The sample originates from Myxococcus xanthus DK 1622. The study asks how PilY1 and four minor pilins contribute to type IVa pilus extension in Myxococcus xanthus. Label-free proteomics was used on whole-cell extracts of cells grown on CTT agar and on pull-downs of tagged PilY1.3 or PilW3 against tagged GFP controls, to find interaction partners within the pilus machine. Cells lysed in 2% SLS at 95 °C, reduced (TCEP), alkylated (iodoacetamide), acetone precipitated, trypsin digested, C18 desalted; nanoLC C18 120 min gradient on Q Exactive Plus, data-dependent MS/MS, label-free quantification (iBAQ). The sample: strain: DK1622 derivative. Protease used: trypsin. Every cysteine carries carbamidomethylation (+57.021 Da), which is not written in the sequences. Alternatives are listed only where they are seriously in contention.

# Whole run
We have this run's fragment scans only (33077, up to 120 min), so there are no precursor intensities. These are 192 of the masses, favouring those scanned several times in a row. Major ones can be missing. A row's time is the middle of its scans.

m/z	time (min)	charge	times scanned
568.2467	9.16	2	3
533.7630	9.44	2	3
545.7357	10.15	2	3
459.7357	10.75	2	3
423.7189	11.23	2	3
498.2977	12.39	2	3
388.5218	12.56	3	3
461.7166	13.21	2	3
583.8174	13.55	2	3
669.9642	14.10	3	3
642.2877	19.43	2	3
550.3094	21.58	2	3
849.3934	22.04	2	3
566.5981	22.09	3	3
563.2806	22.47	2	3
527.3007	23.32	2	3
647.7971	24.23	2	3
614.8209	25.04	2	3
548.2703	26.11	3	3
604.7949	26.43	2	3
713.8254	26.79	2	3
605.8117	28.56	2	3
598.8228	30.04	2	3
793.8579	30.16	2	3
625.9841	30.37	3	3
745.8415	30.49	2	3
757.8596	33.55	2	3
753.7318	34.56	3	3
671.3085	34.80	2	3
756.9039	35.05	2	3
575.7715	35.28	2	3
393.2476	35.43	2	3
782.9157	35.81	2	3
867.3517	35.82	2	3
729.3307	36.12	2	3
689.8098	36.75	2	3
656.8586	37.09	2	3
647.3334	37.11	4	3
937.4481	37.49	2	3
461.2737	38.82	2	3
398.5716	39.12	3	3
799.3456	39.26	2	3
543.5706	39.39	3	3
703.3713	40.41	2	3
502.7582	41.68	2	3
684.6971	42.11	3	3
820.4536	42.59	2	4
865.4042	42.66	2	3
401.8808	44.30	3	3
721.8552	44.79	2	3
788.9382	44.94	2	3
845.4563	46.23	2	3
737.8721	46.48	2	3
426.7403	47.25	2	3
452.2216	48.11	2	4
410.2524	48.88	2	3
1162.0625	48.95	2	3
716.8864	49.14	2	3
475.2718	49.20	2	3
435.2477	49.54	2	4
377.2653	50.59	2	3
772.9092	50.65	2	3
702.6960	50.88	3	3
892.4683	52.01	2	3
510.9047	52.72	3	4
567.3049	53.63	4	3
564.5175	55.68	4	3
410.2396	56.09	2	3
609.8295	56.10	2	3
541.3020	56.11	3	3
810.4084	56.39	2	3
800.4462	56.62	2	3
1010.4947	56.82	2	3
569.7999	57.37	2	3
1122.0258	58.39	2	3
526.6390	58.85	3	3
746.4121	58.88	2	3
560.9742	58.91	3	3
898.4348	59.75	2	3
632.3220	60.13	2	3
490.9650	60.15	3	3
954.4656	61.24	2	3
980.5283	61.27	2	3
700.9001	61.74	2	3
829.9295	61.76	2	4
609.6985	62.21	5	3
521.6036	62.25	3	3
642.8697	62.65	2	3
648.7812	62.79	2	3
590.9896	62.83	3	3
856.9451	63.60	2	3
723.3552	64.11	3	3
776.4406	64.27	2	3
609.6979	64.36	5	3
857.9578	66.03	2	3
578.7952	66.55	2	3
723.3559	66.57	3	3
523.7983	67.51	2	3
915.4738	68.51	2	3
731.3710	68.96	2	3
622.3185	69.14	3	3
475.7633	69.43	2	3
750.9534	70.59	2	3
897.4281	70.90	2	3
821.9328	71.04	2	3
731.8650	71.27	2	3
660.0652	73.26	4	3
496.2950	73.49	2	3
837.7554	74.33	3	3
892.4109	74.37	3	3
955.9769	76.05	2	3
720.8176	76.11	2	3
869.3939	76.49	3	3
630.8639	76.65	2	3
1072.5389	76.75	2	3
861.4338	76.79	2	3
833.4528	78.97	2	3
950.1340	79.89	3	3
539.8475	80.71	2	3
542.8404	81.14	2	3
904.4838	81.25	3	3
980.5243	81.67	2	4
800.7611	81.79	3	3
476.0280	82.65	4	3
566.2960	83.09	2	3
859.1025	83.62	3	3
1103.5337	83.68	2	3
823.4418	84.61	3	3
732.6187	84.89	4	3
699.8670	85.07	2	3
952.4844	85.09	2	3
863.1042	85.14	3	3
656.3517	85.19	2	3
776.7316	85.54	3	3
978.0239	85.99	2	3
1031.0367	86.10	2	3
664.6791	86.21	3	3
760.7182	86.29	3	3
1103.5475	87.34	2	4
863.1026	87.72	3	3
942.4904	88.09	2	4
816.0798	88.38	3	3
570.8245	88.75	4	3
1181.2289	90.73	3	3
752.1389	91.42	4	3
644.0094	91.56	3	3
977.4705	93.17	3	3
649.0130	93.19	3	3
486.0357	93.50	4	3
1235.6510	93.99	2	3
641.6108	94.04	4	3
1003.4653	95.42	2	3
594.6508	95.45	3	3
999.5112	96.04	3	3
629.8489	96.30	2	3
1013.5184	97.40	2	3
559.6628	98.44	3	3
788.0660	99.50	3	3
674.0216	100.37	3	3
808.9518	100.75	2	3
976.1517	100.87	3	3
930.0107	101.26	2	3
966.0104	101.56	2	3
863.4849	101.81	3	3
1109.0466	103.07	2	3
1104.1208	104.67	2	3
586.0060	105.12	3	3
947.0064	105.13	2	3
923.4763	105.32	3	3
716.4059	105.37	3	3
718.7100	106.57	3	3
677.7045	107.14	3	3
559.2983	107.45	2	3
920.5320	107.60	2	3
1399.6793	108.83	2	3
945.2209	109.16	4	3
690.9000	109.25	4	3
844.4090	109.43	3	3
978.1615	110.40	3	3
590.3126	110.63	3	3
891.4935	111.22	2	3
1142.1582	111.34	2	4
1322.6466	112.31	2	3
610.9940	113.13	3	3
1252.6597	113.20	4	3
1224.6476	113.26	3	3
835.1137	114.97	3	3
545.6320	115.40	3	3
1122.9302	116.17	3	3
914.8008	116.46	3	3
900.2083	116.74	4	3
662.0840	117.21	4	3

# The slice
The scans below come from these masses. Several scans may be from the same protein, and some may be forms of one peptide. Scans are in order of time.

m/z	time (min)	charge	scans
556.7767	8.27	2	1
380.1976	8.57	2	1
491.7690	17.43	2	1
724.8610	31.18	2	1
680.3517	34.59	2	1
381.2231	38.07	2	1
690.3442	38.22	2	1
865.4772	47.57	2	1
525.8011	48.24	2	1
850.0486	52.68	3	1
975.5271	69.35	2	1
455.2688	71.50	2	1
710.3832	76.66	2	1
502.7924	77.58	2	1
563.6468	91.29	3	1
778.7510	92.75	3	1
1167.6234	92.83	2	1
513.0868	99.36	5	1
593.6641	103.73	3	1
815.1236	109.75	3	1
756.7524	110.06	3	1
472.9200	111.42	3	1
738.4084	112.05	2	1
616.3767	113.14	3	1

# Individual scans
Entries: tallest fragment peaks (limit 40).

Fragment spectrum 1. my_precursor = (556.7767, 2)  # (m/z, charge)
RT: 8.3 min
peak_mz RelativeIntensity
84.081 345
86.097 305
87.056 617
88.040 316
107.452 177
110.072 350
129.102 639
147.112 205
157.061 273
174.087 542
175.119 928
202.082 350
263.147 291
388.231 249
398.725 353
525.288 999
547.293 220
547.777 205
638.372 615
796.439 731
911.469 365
Suggested sequence: NSDGTLHNVR 0.99
Protein: Lipoprotein (MXAN_5315, Q1D1K7)
Labelled peaks: 525.29: y4, 175.12: y1, 796.44: y7, 87.06: a1, 638.37: y5, 174.09: a2, 911.47: y8, 398.73: y7++, 202.08: b2, 110.07: immonium H, 88.04: immonium D, 86.10: immonium L/I, 388.23: y3

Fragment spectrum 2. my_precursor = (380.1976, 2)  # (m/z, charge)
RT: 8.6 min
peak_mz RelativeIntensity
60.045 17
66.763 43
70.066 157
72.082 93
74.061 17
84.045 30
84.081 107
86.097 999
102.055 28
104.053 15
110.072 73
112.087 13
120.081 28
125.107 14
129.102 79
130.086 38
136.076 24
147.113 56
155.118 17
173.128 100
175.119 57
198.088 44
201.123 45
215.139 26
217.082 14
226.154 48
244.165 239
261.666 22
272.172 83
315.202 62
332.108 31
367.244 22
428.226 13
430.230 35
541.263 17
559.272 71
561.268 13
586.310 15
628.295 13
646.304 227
Suggested sequence: LSEDAPK 0.99
Protein: arsenite-transporting ATPase (MXAN_4041, Q1D553)
Labelled peaks: 86.10: immonium L/I, 244.17: y2, 646.30: y6, 70.07: immonium P, 84.08: immonium K-NH3, 173.13: a2, 129.10: y1-H2O, 559.27: y5, 315.20: y3, 147.11: y1, 226.15: y2-H2O, 201.12: b2, 130.09: y1-NH3, 430.23: y4, 332.11: SED internal, 84.05: immonium E-H2O, 102.06: immonium E, 541.26: y5-H2O, 60.05: immonium S, 217.08: SE internal, 628.30: y6-H2O

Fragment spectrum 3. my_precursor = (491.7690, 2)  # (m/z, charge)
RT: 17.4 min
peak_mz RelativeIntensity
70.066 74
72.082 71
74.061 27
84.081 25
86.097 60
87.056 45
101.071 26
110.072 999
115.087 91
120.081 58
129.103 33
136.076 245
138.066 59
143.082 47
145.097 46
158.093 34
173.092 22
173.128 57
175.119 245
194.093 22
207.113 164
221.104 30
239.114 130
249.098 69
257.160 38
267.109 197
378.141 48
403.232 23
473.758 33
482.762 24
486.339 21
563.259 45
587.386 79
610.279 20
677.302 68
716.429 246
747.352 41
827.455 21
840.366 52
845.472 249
Suggested sequence: HEETLVVR 0.99
Protein: dTTP/UTP pyrophosphatase (MXAN_2642, Q1D912)
Labelled peaks: 110.07: immonium H, 845.47: y7, 716.43: y6, 175.12: y1, 267.11: b2, 239.11: a2, 587.39: y5, 72.08: immonium V, 249.10: b2-H2O, 86.10: immonium L/I, 378.14: b3-H2O, 257.16: y2-NH3, 158.09: y1-NH3, 74.06: immonium T, 482.76: p-H2O++, 827.46: y7-H2O, 486.34: y4, 610.28: b5

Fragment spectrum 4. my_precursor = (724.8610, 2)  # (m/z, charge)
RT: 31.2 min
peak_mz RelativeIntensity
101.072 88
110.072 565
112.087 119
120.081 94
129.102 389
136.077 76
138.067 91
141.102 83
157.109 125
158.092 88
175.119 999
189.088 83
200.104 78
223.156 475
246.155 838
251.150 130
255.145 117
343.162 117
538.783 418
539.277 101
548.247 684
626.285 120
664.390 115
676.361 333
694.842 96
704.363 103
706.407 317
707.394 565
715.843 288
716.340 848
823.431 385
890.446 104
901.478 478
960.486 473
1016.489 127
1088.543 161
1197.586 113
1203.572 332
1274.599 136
Suggested sequence: RFEDALASPSEAR 0.90
Protein: arsenite-transporting ATPase (MXAN_4041, Q1D553)
Labelled peaks: 175.12: y1, 716.34: p-NH3++, 246.16: y2, 548.25: b4, 901.48: y9, 1203.57: b11, 715.84: p-H2O++, 1274.60: b12, 1016.49: y10, 157.11: y1-H2O, 112.09: immonium R-NH3, 343.16: ASPS internal, 890.45: b8, 120.08: immonium F, 158.09: y1-NH3

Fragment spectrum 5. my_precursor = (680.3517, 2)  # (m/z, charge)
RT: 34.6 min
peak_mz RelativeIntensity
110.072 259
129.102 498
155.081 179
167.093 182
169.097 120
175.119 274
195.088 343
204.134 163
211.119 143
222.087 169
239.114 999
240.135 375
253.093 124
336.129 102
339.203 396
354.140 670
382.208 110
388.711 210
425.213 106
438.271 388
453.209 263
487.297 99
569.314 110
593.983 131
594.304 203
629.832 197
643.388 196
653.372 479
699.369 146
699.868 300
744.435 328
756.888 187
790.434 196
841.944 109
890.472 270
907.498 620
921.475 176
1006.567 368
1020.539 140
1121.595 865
Suggested sequence: THDVYTGVALAGR 0.99
Protein: dTTP/UTP pyrophosphatase (MXAN_2642, Q1D912)
Labelled peaks: 239.11: b2, 1121.60: y11, 354.14: b3, 907.50: y9, 1006.57: y10, 744.44: y8, 175.12: y1, 890.47: y9-NH3, 453.21: b4, 110.07: immonium H, 629.83: y12++, 643.39: y7, 211.12: a2, 253.09: HD internal, 425.21: a4, 336.13: b3-H2O, 487.30: y5

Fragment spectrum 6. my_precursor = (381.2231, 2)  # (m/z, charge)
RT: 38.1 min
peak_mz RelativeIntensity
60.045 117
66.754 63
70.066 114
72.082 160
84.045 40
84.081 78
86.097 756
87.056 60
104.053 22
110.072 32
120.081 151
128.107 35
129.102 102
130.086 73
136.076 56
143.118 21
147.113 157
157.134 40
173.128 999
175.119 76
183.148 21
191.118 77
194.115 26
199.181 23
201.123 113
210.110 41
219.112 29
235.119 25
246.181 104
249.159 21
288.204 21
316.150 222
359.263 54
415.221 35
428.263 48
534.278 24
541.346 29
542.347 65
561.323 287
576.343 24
Suggested sequence: SLSDLVK 0.99
Protein: arsenite-transporting ATPase (MXAN_4041, Q1D553)
Labelled peaks: 173.13: a2, 86.10: immonium L/I, 561.32: y5, 316.15: LSD internal, 72.08: immonium V, 147.11: y1, 60.05: a1, 201.12: b2, 246.18: y2, 129.10: y1-H2O, 84.08: immonium K-NH3, 130.09: y1-NH3, 359.26: y3, 415.22: SDLV internal

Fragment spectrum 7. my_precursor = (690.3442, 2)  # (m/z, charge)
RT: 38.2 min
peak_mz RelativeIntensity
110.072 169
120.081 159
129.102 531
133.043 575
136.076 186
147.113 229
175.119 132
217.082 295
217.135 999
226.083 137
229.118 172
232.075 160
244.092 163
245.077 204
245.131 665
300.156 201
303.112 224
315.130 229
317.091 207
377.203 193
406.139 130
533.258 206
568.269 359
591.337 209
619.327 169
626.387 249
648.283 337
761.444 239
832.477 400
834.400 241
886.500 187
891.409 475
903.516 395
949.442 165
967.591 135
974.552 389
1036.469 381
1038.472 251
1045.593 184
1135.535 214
Suggested sequence: SSCAAAAAVTLTEK 0.99
Protein: arsenite-transporting ATPase (MXAN_4041, Q1D553)
Labelled peaks: 133.04: immonium C(cam), 129.10: y1-H2O, 832.48: y8, 903.52: y9, 974.55: y10, 761.44: y7, 147.11: y1, 303.11: CAA internal, 591.34: y5, 317.09: b3-H2O, 377.20: y3, 1045.59: y11, 406.14: b4

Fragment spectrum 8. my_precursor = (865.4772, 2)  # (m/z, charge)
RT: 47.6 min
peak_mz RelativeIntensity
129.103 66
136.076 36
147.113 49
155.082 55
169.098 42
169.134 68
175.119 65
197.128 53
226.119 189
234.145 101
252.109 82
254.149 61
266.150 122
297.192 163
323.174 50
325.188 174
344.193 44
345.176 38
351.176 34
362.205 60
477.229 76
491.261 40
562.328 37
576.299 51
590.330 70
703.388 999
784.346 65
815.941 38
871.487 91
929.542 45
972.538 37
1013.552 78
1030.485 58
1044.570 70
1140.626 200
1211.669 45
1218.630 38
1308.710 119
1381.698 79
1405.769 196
Suggested sequence: VPGAPPAPATPVVVDQSK 0.99
Protein: Lipoprotein (MXAN_5315, Q1D1K7)
Labelled peaks: 703.39: y14++, 1140.63: y11, 1405.77: y14, 226.12: PGA internal, 325.19: b4, 297.19: a4, 266.15: APP internal, 1308.71: y13, 234.15: y2, 871.49: y8, 477.23: y4, 590.33: b7, 169.13: a2, 129.10: y1-H2O, 254.15: b3, 362.21: y3, 155.08: PG internal, 197.13: b2, 576.30: y5, 323.17: PGAP internal, 147.11: y1, 1211.67: y12, 344.19: y3-H2O, 169.10: AP internal, 491.26: PGAPPA internal, 815.94: y17++, 345.18: y3-NH3, 972.54: y9

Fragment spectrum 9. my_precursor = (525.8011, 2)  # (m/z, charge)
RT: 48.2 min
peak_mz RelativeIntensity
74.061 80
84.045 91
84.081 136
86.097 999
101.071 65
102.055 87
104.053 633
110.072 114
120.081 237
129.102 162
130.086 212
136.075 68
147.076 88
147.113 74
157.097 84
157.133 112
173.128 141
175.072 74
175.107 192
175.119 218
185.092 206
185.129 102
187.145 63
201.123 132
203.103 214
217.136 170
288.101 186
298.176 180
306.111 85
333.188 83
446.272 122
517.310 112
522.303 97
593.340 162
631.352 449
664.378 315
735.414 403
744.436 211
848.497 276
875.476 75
Suggested sequence: TTLAAAYALR 0.99
Protein: arsenite-transporting ATPase (MXAN_4041, Q1D553)
Labelled peaks: 86.10: immonium L/I, 735.41: y7, 664.38: y6, 848.50: y8, 175.12: y1, 203.10: b2, 185.09: b2-H2O, 175.11: a2, 298.18: b3-H2O, 593.34: y5, 157.13: LA-CO internal, 185.13: LA internal, 522.30: y4, 74.06: a1, 136.08: immonium Y

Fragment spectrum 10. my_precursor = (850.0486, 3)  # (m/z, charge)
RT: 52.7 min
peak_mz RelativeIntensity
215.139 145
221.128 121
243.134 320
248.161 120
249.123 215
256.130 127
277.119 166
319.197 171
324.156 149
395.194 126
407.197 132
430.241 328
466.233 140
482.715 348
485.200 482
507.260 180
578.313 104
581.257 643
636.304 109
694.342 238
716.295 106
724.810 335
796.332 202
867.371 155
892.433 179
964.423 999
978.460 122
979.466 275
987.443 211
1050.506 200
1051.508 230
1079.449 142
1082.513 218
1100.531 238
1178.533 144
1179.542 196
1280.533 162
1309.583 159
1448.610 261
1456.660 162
Suggested sequence: FTGTPPEAADIPASNDPACEGMATK 0.99
Protein: Lipoprotein (MXAN_5315, Q1D1K7)
Labelled peaks: 964.42: y9, 581.26: PPEAAD internal, 485.20: PASND internal, 482.72: y9++, 724.81: y14++, 1448.61: y14, 1100.53: b11, 1082.51: b11-H2O, 249.12: b2, 987.44: b10, 796.33: y7, 507.26: y5, 319.20: y3, 1280.53: y12, 867.37: y8, 324.16: PPE internal, 1079.45: y10, 466.23: PPEAA internal, 407.20: b4, 256.13: GTP internal, 395.19: PPEA internal, 221.13: a2, 248.16: y2, 636.30: y6, 716.30: y14-NH3++

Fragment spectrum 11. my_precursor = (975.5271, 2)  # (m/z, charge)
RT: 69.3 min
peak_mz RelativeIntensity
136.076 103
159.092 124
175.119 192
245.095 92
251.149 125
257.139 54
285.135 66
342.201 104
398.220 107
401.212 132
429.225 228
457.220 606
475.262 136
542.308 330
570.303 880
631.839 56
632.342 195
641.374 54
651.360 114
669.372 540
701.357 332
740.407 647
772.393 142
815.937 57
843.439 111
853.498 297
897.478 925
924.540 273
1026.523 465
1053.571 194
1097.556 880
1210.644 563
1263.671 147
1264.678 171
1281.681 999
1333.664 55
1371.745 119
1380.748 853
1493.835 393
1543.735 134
Suggested sequence: TAFHLVALAEPVPEAQTR 0.99
Protein: arsenite-transporting ATPase (MXAN_4041, Q1D553)
Labelled peaks: 1281.68: y12, 897.48: y8, 570.30: b5, 1097.56: y10, 1380.75: y13, 740.41: b7, 457.22: b4, 1210.64: y11, 669.37: b6, 1026.52: y9, 1493.84: y14, 701.36: y6, 542.31: a5, 853.50: b8, 429.23: a4, 632.34: y12-H2O++, 1053.57: b10, 175.12: y1, 1264.68: y12-H2O isotope, 1263.67: y12-H2O, 475.26: y4, 251.15: HL internal, 651.36: b6-H2O, 398.22: FHL internal, 285.14: FH internal, 257.14: FH-CO internal, 641.37: a6

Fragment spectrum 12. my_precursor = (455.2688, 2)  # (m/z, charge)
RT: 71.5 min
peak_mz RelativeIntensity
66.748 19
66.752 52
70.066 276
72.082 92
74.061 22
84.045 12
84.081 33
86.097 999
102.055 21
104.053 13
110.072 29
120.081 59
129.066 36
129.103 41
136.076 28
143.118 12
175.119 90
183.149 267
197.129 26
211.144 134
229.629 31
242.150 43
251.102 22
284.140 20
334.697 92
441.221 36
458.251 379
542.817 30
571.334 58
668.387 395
Suggested sequence: AGLPLPWR 0.99
Protein: dTTP/UTP pyrophosphatase (MXAN_2642, Q1D912)
Labelled peaks: 86.10: immonium L/I, 668.39: y5, 458.25: y3, 70.07: immonium P, 183.15: LP-CO internal, 211.14: LP internal, 334.70: y5++, 175.12: y1, 571.33: y4, 242.15: b3, 129.07: b2, 441.22: y3-NH3, 284.14: PW internal

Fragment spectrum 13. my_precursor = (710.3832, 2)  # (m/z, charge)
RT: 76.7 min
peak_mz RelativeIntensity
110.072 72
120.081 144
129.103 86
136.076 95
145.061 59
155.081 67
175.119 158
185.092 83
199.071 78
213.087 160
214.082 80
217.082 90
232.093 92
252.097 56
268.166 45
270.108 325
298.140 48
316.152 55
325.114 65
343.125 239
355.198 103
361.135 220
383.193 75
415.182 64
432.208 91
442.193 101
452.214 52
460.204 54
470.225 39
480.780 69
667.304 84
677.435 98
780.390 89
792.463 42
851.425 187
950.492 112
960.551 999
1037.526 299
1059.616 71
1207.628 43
Suggested sequence: SGSEVPADLLYLR 0.90
Protein: arsenite-transporting ATPase (MXAN_4041, Q1D553)
Labelled peaks: 960.55: y8, 343.13: b4-H2O, 361.14: b4, 175.12: y1, 442.19: b5-H2O, 677.44: y5, 136.08: immonium Y, 232.09: b3, 432.21: a5, 217.08: SE internal, 214.08: b3-H2O, 199.07: SE-H2O internal, 1059.62: y9, 480.78: y8++, 145.06: b2, 316.15: SEV internal, 460.20: b5, 298.14: SEV-H2O internal, 268.17: VPA internal, 792.46: y6
Looks chimeric with: DPGLSVAIFESER [z=2] - 213.09: b2, 270.11: b3, 383.19: b4, 470.23: b5, 667.30: y5, 780.39: y6, 851.43: y7, 950.49: y8, 1037.53: y9, 1207.63: y11

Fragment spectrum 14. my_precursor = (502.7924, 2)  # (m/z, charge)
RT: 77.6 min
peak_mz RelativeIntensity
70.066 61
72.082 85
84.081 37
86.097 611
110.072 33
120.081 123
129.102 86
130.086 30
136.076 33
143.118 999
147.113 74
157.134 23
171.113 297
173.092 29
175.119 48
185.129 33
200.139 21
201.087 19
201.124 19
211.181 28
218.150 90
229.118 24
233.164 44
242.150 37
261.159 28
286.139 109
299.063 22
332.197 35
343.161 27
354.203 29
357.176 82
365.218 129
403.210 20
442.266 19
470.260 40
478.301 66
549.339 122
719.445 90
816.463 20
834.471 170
Suggested sequence: GLDGLALFAK 0.99
Protein: arsenite-transporting ATPase (MXAN_4041, Q1D553)
Labelled peaks: 143.12: a2, 86.10: immonium L/I, 171.11: b2, 834.47: y8, 365.22: y3, 120.08: immonium F, 549.34: y5, 286.14: b3, 719.45: y7, 218.15: y2, 129.10: y1-H2O, 357.18: DGLA internal, 147.11: y1, 478.30: y4, 233.16: LF-CO internal, 242.15: GLA internal, 84.08: immonium K-NH3, 332.20: ALF internal, 185.13: LA internal, 130.09: y1-NH3, 261.16: LF internal, 343.16: b4, 229.12: LD internal, 157.13: LA-CO internal, 200.14: y2-H2O, 816.46: y8-H2O, 201.12: y2-NH3

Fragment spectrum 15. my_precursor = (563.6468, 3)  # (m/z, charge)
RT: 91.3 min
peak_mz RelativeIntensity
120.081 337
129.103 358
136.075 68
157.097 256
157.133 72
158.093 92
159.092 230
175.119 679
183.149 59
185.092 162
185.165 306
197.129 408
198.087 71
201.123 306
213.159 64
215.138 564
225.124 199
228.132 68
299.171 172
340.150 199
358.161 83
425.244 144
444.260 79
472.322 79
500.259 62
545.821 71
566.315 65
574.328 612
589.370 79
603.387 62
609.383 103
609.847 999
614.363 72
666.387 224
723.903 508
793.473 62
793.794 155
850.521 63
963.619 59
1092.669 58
Suggested sequence: ELDIAGWFNALRKR 0.90
Protein: arsenite-transporting ATPase (MXAN_4041, Q1D553)
Labelled peaks: 609.85: y10++, 175.12: y1, 574.33: y9++, 215.14: a2, 723.90: y12++, 120.08: immonium F, 159.09: immonium W, 666.39: y11++, 225.12: b2-H2O, 340.15: b3-H2O, 299.17: NAL internal, 158.09: y1-NH3, 358.16: b3, 444.26: y7-NH3++, 545.82: y8++

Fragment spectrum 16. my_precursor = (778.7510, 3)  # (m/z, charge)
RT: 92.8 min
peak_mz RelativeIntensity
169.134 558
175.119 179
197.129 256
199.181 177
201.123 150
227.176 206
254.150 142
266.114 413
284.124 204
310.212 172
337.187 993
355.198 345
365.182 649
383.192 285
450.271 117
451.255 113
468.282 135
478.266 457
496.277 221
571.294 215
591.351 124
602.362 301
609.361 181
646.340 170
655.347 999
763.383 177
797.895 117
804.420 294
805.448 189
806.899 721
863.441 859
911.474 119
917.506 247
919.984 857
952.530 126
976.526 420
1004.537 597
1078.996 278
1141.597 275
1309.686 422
Suggested sequence: EGPVLLISTDPAHSLSDVLQSR 0.99
Protein: arsenite-transporting ATPase (MXAN_4041, Q1D553)
Labelled peaks: 655.35: y12++, 863.44: y16++, 919.98: y17++, 806.90: y15++, 365.18: b4-H2O, 1004.54: y9, 169.13: PV-CO internal, 478.27: b5-H2O, 1309.69: y12, 976.53: y18++, 266.11: b3-H2O, 355.20: a4, 602.36: y5, 804.42: y7, 383.19: b4, 1141.60: y10, 197.13: PV internal, 917.51: y8, 496.28: b5, 227.18: LL internal, 284.12: b3, 609.36: b6, 175.12: y1, 199.18: LL-CO internal, 763.38: y14++, 310.21: PVL internal, 646.34: y12-H2O++, 201.12: IS internal, 254.15: GPV internal, 468.28: a5, 591.35: b6-H2O, 911.47: y17-NH3++, 797.90: y15-H2O++

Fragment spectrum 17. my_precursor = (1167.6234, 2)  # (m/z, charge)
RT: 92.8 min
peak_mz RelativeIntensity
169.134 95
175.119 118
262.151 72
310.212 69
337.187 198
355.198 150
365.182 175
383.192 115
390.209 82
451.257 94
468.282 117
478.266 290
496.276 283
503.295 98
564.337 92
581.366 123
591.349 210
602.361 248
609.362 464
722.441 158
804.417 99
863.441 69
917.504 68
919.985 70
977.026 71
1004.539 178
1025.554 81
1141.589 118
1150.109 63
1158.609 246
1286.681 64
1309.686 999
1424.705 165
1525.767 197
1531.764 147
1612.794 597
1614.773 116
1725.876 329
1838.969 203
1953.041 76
Same neutral mass as scan 16, in a different charge state and at about the same time. The peaks in common include that scan's y5, y7, y8, y9, y10, y12, y16++ and y17++.
Suggested sequence: EGPVLLISTDPAHSLSDVLQSR 0.99
Protein: arsenite-transporting ATPase (MXAN_4041, Q1D553)
Labelled peaks: 1309.69: y12, 1612.79: y15, 609.36: b6, 1725.88: y16, 478.27: b5-H2O, 496.28: b5, 602.36: y5, 1158.61: p-H2O++, 591.35: b6-H2O, 1838.97: y17, 1525.77: y14, 1004.54: y9, 365.18: b4-H2O, 1424.71: y13, 722.44: b7, 355.20: a4, 581.37: a6, 1141.59: y10, 175.12: y1, 468.28: a5, 383.19: b4, 804.42: y7, 503.30: y4, 390.21: y3, 1025.55: b10, 262.15: y2, 919.99: y17++, 310.21: PVL internal, 863.44: y16++, 917.50: y8

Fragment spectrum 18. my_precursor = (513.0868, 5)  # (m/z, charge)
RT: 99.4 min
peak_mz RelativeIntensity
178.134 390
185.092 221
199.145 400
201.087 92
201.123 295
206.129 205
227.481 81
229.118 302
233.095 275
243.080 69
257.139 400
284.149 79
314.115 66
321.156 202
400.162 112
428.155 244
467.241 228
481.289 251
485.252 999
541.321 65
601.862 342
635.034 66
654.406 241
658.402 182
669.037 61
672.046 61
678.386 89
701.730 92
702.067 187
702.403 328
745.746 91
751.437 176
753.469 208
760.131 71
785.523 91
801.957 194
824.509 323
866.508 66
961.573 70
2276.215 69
Suggested sequence: VVEMAETAKTWLGALHAVLTKHR 0.99
Protein: arsenite-transporting ATPase (MXAN_4041, Q1D553)
Labelled peaks: 199.15: b2, 601.86: y11++, 702.40: y19+++ 2nd isotope, 824.51: y7, 481.29: y8++, 654.41: y5, 753.47: y6, 801.96: y14++, 702.07: y19+++ isotope, 658.40: y12++, 751.44: y13++, 701.73: y19+++, 961.57: y8, 635.03: y17+++, 541.32: y4

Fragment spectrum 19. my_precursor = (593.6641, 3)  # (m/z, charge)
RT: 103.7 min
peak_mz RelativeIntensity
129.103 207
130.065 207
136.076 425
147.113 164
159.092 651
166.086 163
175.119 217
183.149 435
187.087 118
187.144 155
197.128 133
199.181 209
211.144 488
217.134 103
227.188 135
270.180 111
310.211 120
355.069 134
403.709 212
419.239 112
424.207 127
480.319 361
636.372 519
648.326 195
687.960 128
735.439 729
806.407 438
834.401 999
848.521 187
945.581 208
Suggested sequence: FRTWGWPLVFTAGLK 0.90
Protein: Outer membrane protein beta-barrel domain-containing protein (MXAN_5686, Q1D0J9)
Labelled peaks: 834.40: b6, 735.44: y7, 159.09: immonium W, 636.37: y6, 211.14: PL internal, 806.41: a6, 183.15: PL-CO internal, 945.58: y9, 129.10: y1-H2O, 648.33: b5, 848.52: y8, 147.11: y1, 310.21: PLV internal

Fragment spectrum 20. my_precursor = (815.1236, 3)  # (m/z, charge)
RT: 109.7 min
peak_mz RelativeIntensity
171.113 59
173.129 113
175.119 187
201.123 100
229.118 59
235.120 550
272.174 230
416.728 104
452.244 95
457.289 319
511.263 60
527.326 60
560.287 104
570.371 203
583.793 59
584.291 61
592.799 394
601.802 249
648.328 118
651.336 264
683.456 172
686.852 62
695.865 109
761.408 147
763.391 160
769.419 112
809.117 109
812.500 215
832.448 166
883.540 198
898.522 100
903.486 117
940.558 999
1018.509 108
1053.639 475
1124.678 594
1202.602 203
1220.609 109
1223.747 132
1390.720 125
Suggested sequence: HPGAWVLAADTTVALGAELLGKPR 0.99
Protein: dTTP/UTP pyrophosphatase (MXAN_2642, Q1D912)
Labelled peaks: 940.56: y9, 1124.68: y11, 235.12: b2, 1053.64: y10, 457.29: y4, 651.34: b13-H2O++, 601.80: b12-H2O++, 272.17: y2, 812.50: y7, 570.37: y5, 1202.60: b12-H2O, 883.54: y8, 175.12: y1, 683.46: y6, 832.45: b8, 761.41: b7, 1223.75: y12, 1390.72: b14, 648.33: b6, 903.49: b9, 173.13: TV-CO internal, 1220.61: b12, 809.12: p-H2O+++, 695.87: b14++, 1018.51: b10, 560.29: b11++, 416.73: b8++, 201.12: TV internal, 898.52: y18++, 452.24: b9++, 686.85: b14-H2O++, 527.33: y10++, 171.11: VA internal

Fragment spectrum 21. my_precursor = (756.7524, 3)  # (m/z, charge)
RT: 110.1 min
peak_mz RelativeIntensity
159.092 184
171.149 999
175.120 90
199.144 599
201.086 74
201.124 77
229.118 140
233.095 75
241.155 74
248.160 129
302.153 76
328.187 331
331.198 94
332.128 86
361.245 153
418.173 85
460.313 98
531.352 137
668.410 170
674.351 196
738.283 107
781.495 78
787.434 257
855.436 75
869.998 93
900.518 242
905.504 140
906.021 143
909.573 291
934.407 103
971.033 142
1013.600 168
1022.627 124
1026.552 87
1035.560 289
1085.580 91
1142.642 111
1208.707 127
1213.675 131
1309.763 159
Compared with scan 18, this peptide measures about 293.16 Da lighter. The peaks in common include scan 18's b2. Shifted by that mass: that scan's y4 to 248.16 (y2 here), y5 to 361.25 (y3 here), y6 to 460.31 (y4 here), y7 to 531.35 (y5 here), y8 to 668.41 (y6 here).
Suggested sequence: VVEMAETAKTWLGALHAVLTK 0.99
Protein: arsenite-transporting ATPase (MXAN_4041, Q1D553)
Labelled peaks: 171.15: a2, 199.14: b2, 328.19: b3, 1035.56: y19++, 159.09: immonium W, 668.41: y6, 1309.76: y12, 361.25: y3, 971.03: y18++, 229.12: VE internal, 905.50: y17++, 531.35: y5, 248.16: y2, 1208.71: y11, 1022.63: y10, 460.31: y4, 870.00: y16++, 1026.55: y19-H2O++, 332.13: EMA internal, 781.50: y7, 201.12: VE-CO internal, 201.09: AE internal

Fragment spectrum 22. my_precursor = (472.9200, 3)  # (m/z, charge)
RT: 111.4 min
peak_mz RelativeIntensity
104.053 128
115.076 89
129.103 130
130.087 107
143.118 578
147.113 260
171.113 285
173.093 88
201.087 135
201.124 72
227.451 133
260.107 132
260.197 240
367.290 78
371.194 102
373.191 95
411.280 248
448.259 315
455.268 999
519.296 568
Suggested sequence: GLAELADDIAGMIK 0.90
Protein: arsenite-transporting ATPase (MXAN_4041, Q1D553)
Labelled peaks: 143.12: a2, 519.30: y5, 448.26: y4, 171.11: b2, 147.11: y1, 260.20: y2, 201.09: AE internal, 260.11: AGM internal, 129.10: y1-H2O, 104.05: immonium M, 130.09: y1-NH3, 371.19: b4, 373.19: IAGM internal, 173.09: AE-CO internal

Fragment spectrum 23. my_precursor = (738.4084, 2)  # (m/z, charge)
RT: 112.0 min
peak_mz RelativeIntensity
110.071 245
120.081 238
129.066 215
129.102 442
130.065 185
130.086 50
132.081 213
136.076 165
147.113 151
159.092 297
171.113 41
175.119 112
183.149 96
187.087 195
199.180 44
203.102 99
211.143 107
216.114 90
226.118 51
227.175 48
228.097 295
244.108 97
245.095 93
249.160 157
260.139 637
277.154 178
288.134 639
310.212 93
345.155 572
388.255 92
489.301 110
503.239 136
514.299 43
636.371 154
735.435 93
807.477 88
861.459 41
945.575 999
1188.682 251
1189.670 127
Relative to scan 19, this peptide measures about 303.17 Da lighter. Recurring here: scan 19's y1, y6, y7 and y9. Shifted by that mass: that scan's b5 to 345.16 (b3 here).
Suggested sequence: TWGWPLVFTAGLK 0.99
Protein: Outer membrane protein beta-barrel domain-containing protein (MXAN_5686, Q1D0J9)
Labelled peaks: 945.58: y9, 288.13: b2, 260.14: a2, 345.16: b3, 129.10: y1-H2O, 159.09: immonium W, 1188.68: y11, 120.08: immonium F, 129.07: AG internal, 636.37: y6, 147.11: y1, 489.30: y5, 211.14: PL internal, 244.11: WG internal, 183.15: PL-CO internal, 310.21: PLV internal, 735.44: y7, 388.26: y4, 216.11: WG-CO internal, 130.09: y1-NH3, 171.11: GL internal

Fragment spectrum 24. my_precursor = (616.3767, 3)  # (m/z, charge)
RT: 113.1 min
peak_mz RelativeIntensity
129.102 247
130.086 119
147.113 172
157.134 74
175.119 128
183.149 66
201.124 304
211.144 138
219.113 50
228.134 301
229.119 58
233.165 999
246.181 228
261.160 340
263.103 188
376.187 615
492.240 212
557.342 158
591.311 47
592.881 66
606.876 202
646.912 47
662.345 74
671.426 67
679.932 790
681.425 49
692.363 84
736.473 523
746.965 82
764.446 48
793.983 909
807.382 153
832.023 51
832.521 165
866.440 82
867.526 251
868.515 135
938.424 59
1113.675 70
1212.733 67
Suggested sequence: LFDLPTSLRKFLGLVK 0.90
Protein: arsenite-transporting ATPase (MXAN_4041, Q1D553)
Labelled peaks: 233.17: a2, 793.98: y14++, 679.93: y12++, 376.19: b3, 736.47: y13++, 261.16: b2, 201.12: SL internal, 867.53: y15++, 129.10: y1-H2O, 246.18: y2, 263.10: FD internal, 147.11: y1, 211.14: LP internal, 130.09: y1-NH3, 183.15: LP-CO internal, 229.12: DL internal

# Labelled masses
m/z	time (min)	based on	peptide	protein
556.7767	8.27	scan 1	NSDGTLHNVR	Lipoprotein (Q1D1K7)
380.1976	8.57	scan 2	LSEDAPK	arsenite-transporting ATPase (Q1D553)
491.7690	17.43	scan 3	HEETLVVR	MXAN_2642
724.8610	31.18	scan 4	RFEDALASPSEAR	arsenite-transporting ATPase (Q1D553)
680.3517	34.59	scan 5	THDVYTGVALAGR	MXAN_2642
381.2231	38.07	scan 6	SLSDLVK	arsenite-transporting ATPase (Q1D553)
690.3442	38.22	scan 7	SSCAAAAAVTLTEK	arsenite-transporting ATPase (Q1D553)
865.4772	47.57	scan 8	VPGAPPAPATPVVVDQSK	Lipoprotein (Q1D1K7)
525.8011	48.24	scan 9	TTLAAAYALR	arsenite-transporting ATPase (Q1D553)
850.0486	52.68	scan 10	FTGTPPEAADIPASNDPACEGMATK	Lipoprotein (Q1D1K7)
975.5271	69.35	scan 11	TAFHLVALAEPVPEAQTR	arsenite-transporting ATPase (Q1D553)
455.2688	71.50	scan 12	AGLPLPWR	MXAN_2642
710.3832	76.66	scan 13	SGSEVPADLLYLR	arsenite-transporting ATPase (Q1D553)
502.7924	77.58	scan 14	GLDGLALFAK	arsenite-transporting ATPase (Q1D553)
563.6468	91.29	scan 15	ELDIAGWFNALRKR	arsenite-transporting ATPase (Q1D553)
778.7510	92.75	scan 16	EGPVLLISTDPAHSLSDVLQSR	arsenite-transporting ATPase (Q1D553)
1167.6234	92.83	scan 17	EGPVLLISTDPAHSLSDVLQSR	arsenite-transporting ATPase (Q1D553)
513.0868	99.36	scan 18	VVEMAETAKTWLGALHAVLTKHR	arsenite-transporting ATPase (Q1D553)
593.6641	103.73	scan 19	FRTWGWPLVFTAGLK	Outer membrane protein beta-barrel domain-containing protein (Q1D0J9)
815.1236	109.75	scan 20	HPGAWVLAADTTVALGAELLGKPR	MXAN_2642
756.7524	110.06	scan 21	VVEMAETAKTWLGALHAVLTK	arsenite-transporting ATPase (Q1D553)
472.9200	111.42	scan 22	GLAELADDIAGMIK	arsenite-transporting ATPase (Q1D553)
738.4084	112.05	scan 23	TWGWPLVFTAGLK	Outer membrane protein beta-barrel domain-containing protein (Q1D0J9)
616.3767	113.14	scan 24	LFDLPTSLRKFLGLVK	arsenite-transporting ATPase (Q1D553)

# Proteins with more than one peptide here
- Scans 1, 8 and 10: 3 peptides of Lipoprotein (MXAN_5315, Q1D1K7). These scans cover residues 101-125, 147-164 and 184-193 of its 304 residues.
- Scans 2, 4, 6, 7, 9, 11, 13, 14, 15, 16, 17, 18, 21, 22 and 24: 14 peptides of arsenite-transporting ATPase (MXAN_4041, Q1D553). These scans cover residues 19-35, 48-54, 155-170, 216-233, 298-307, 360-395, 413-426, 441-453, 497-519, 522-535 and 539-551 of its 655 residues.
- Scans 3, 5, 12 and 20: 4 peptides of dTTP/UTP pyrophosphatase (MXAN_2642, Q1D912). These scans cover residues 64-87, 103-123 and 187-194 of its 196 residues.
- Scans 19 and 23: 2 peptides of Outer membrane protein beta-barrel domain-containing protein (MXAN_5686, Q1D0J9). These scans cover residues 113-127 of its 188 residues.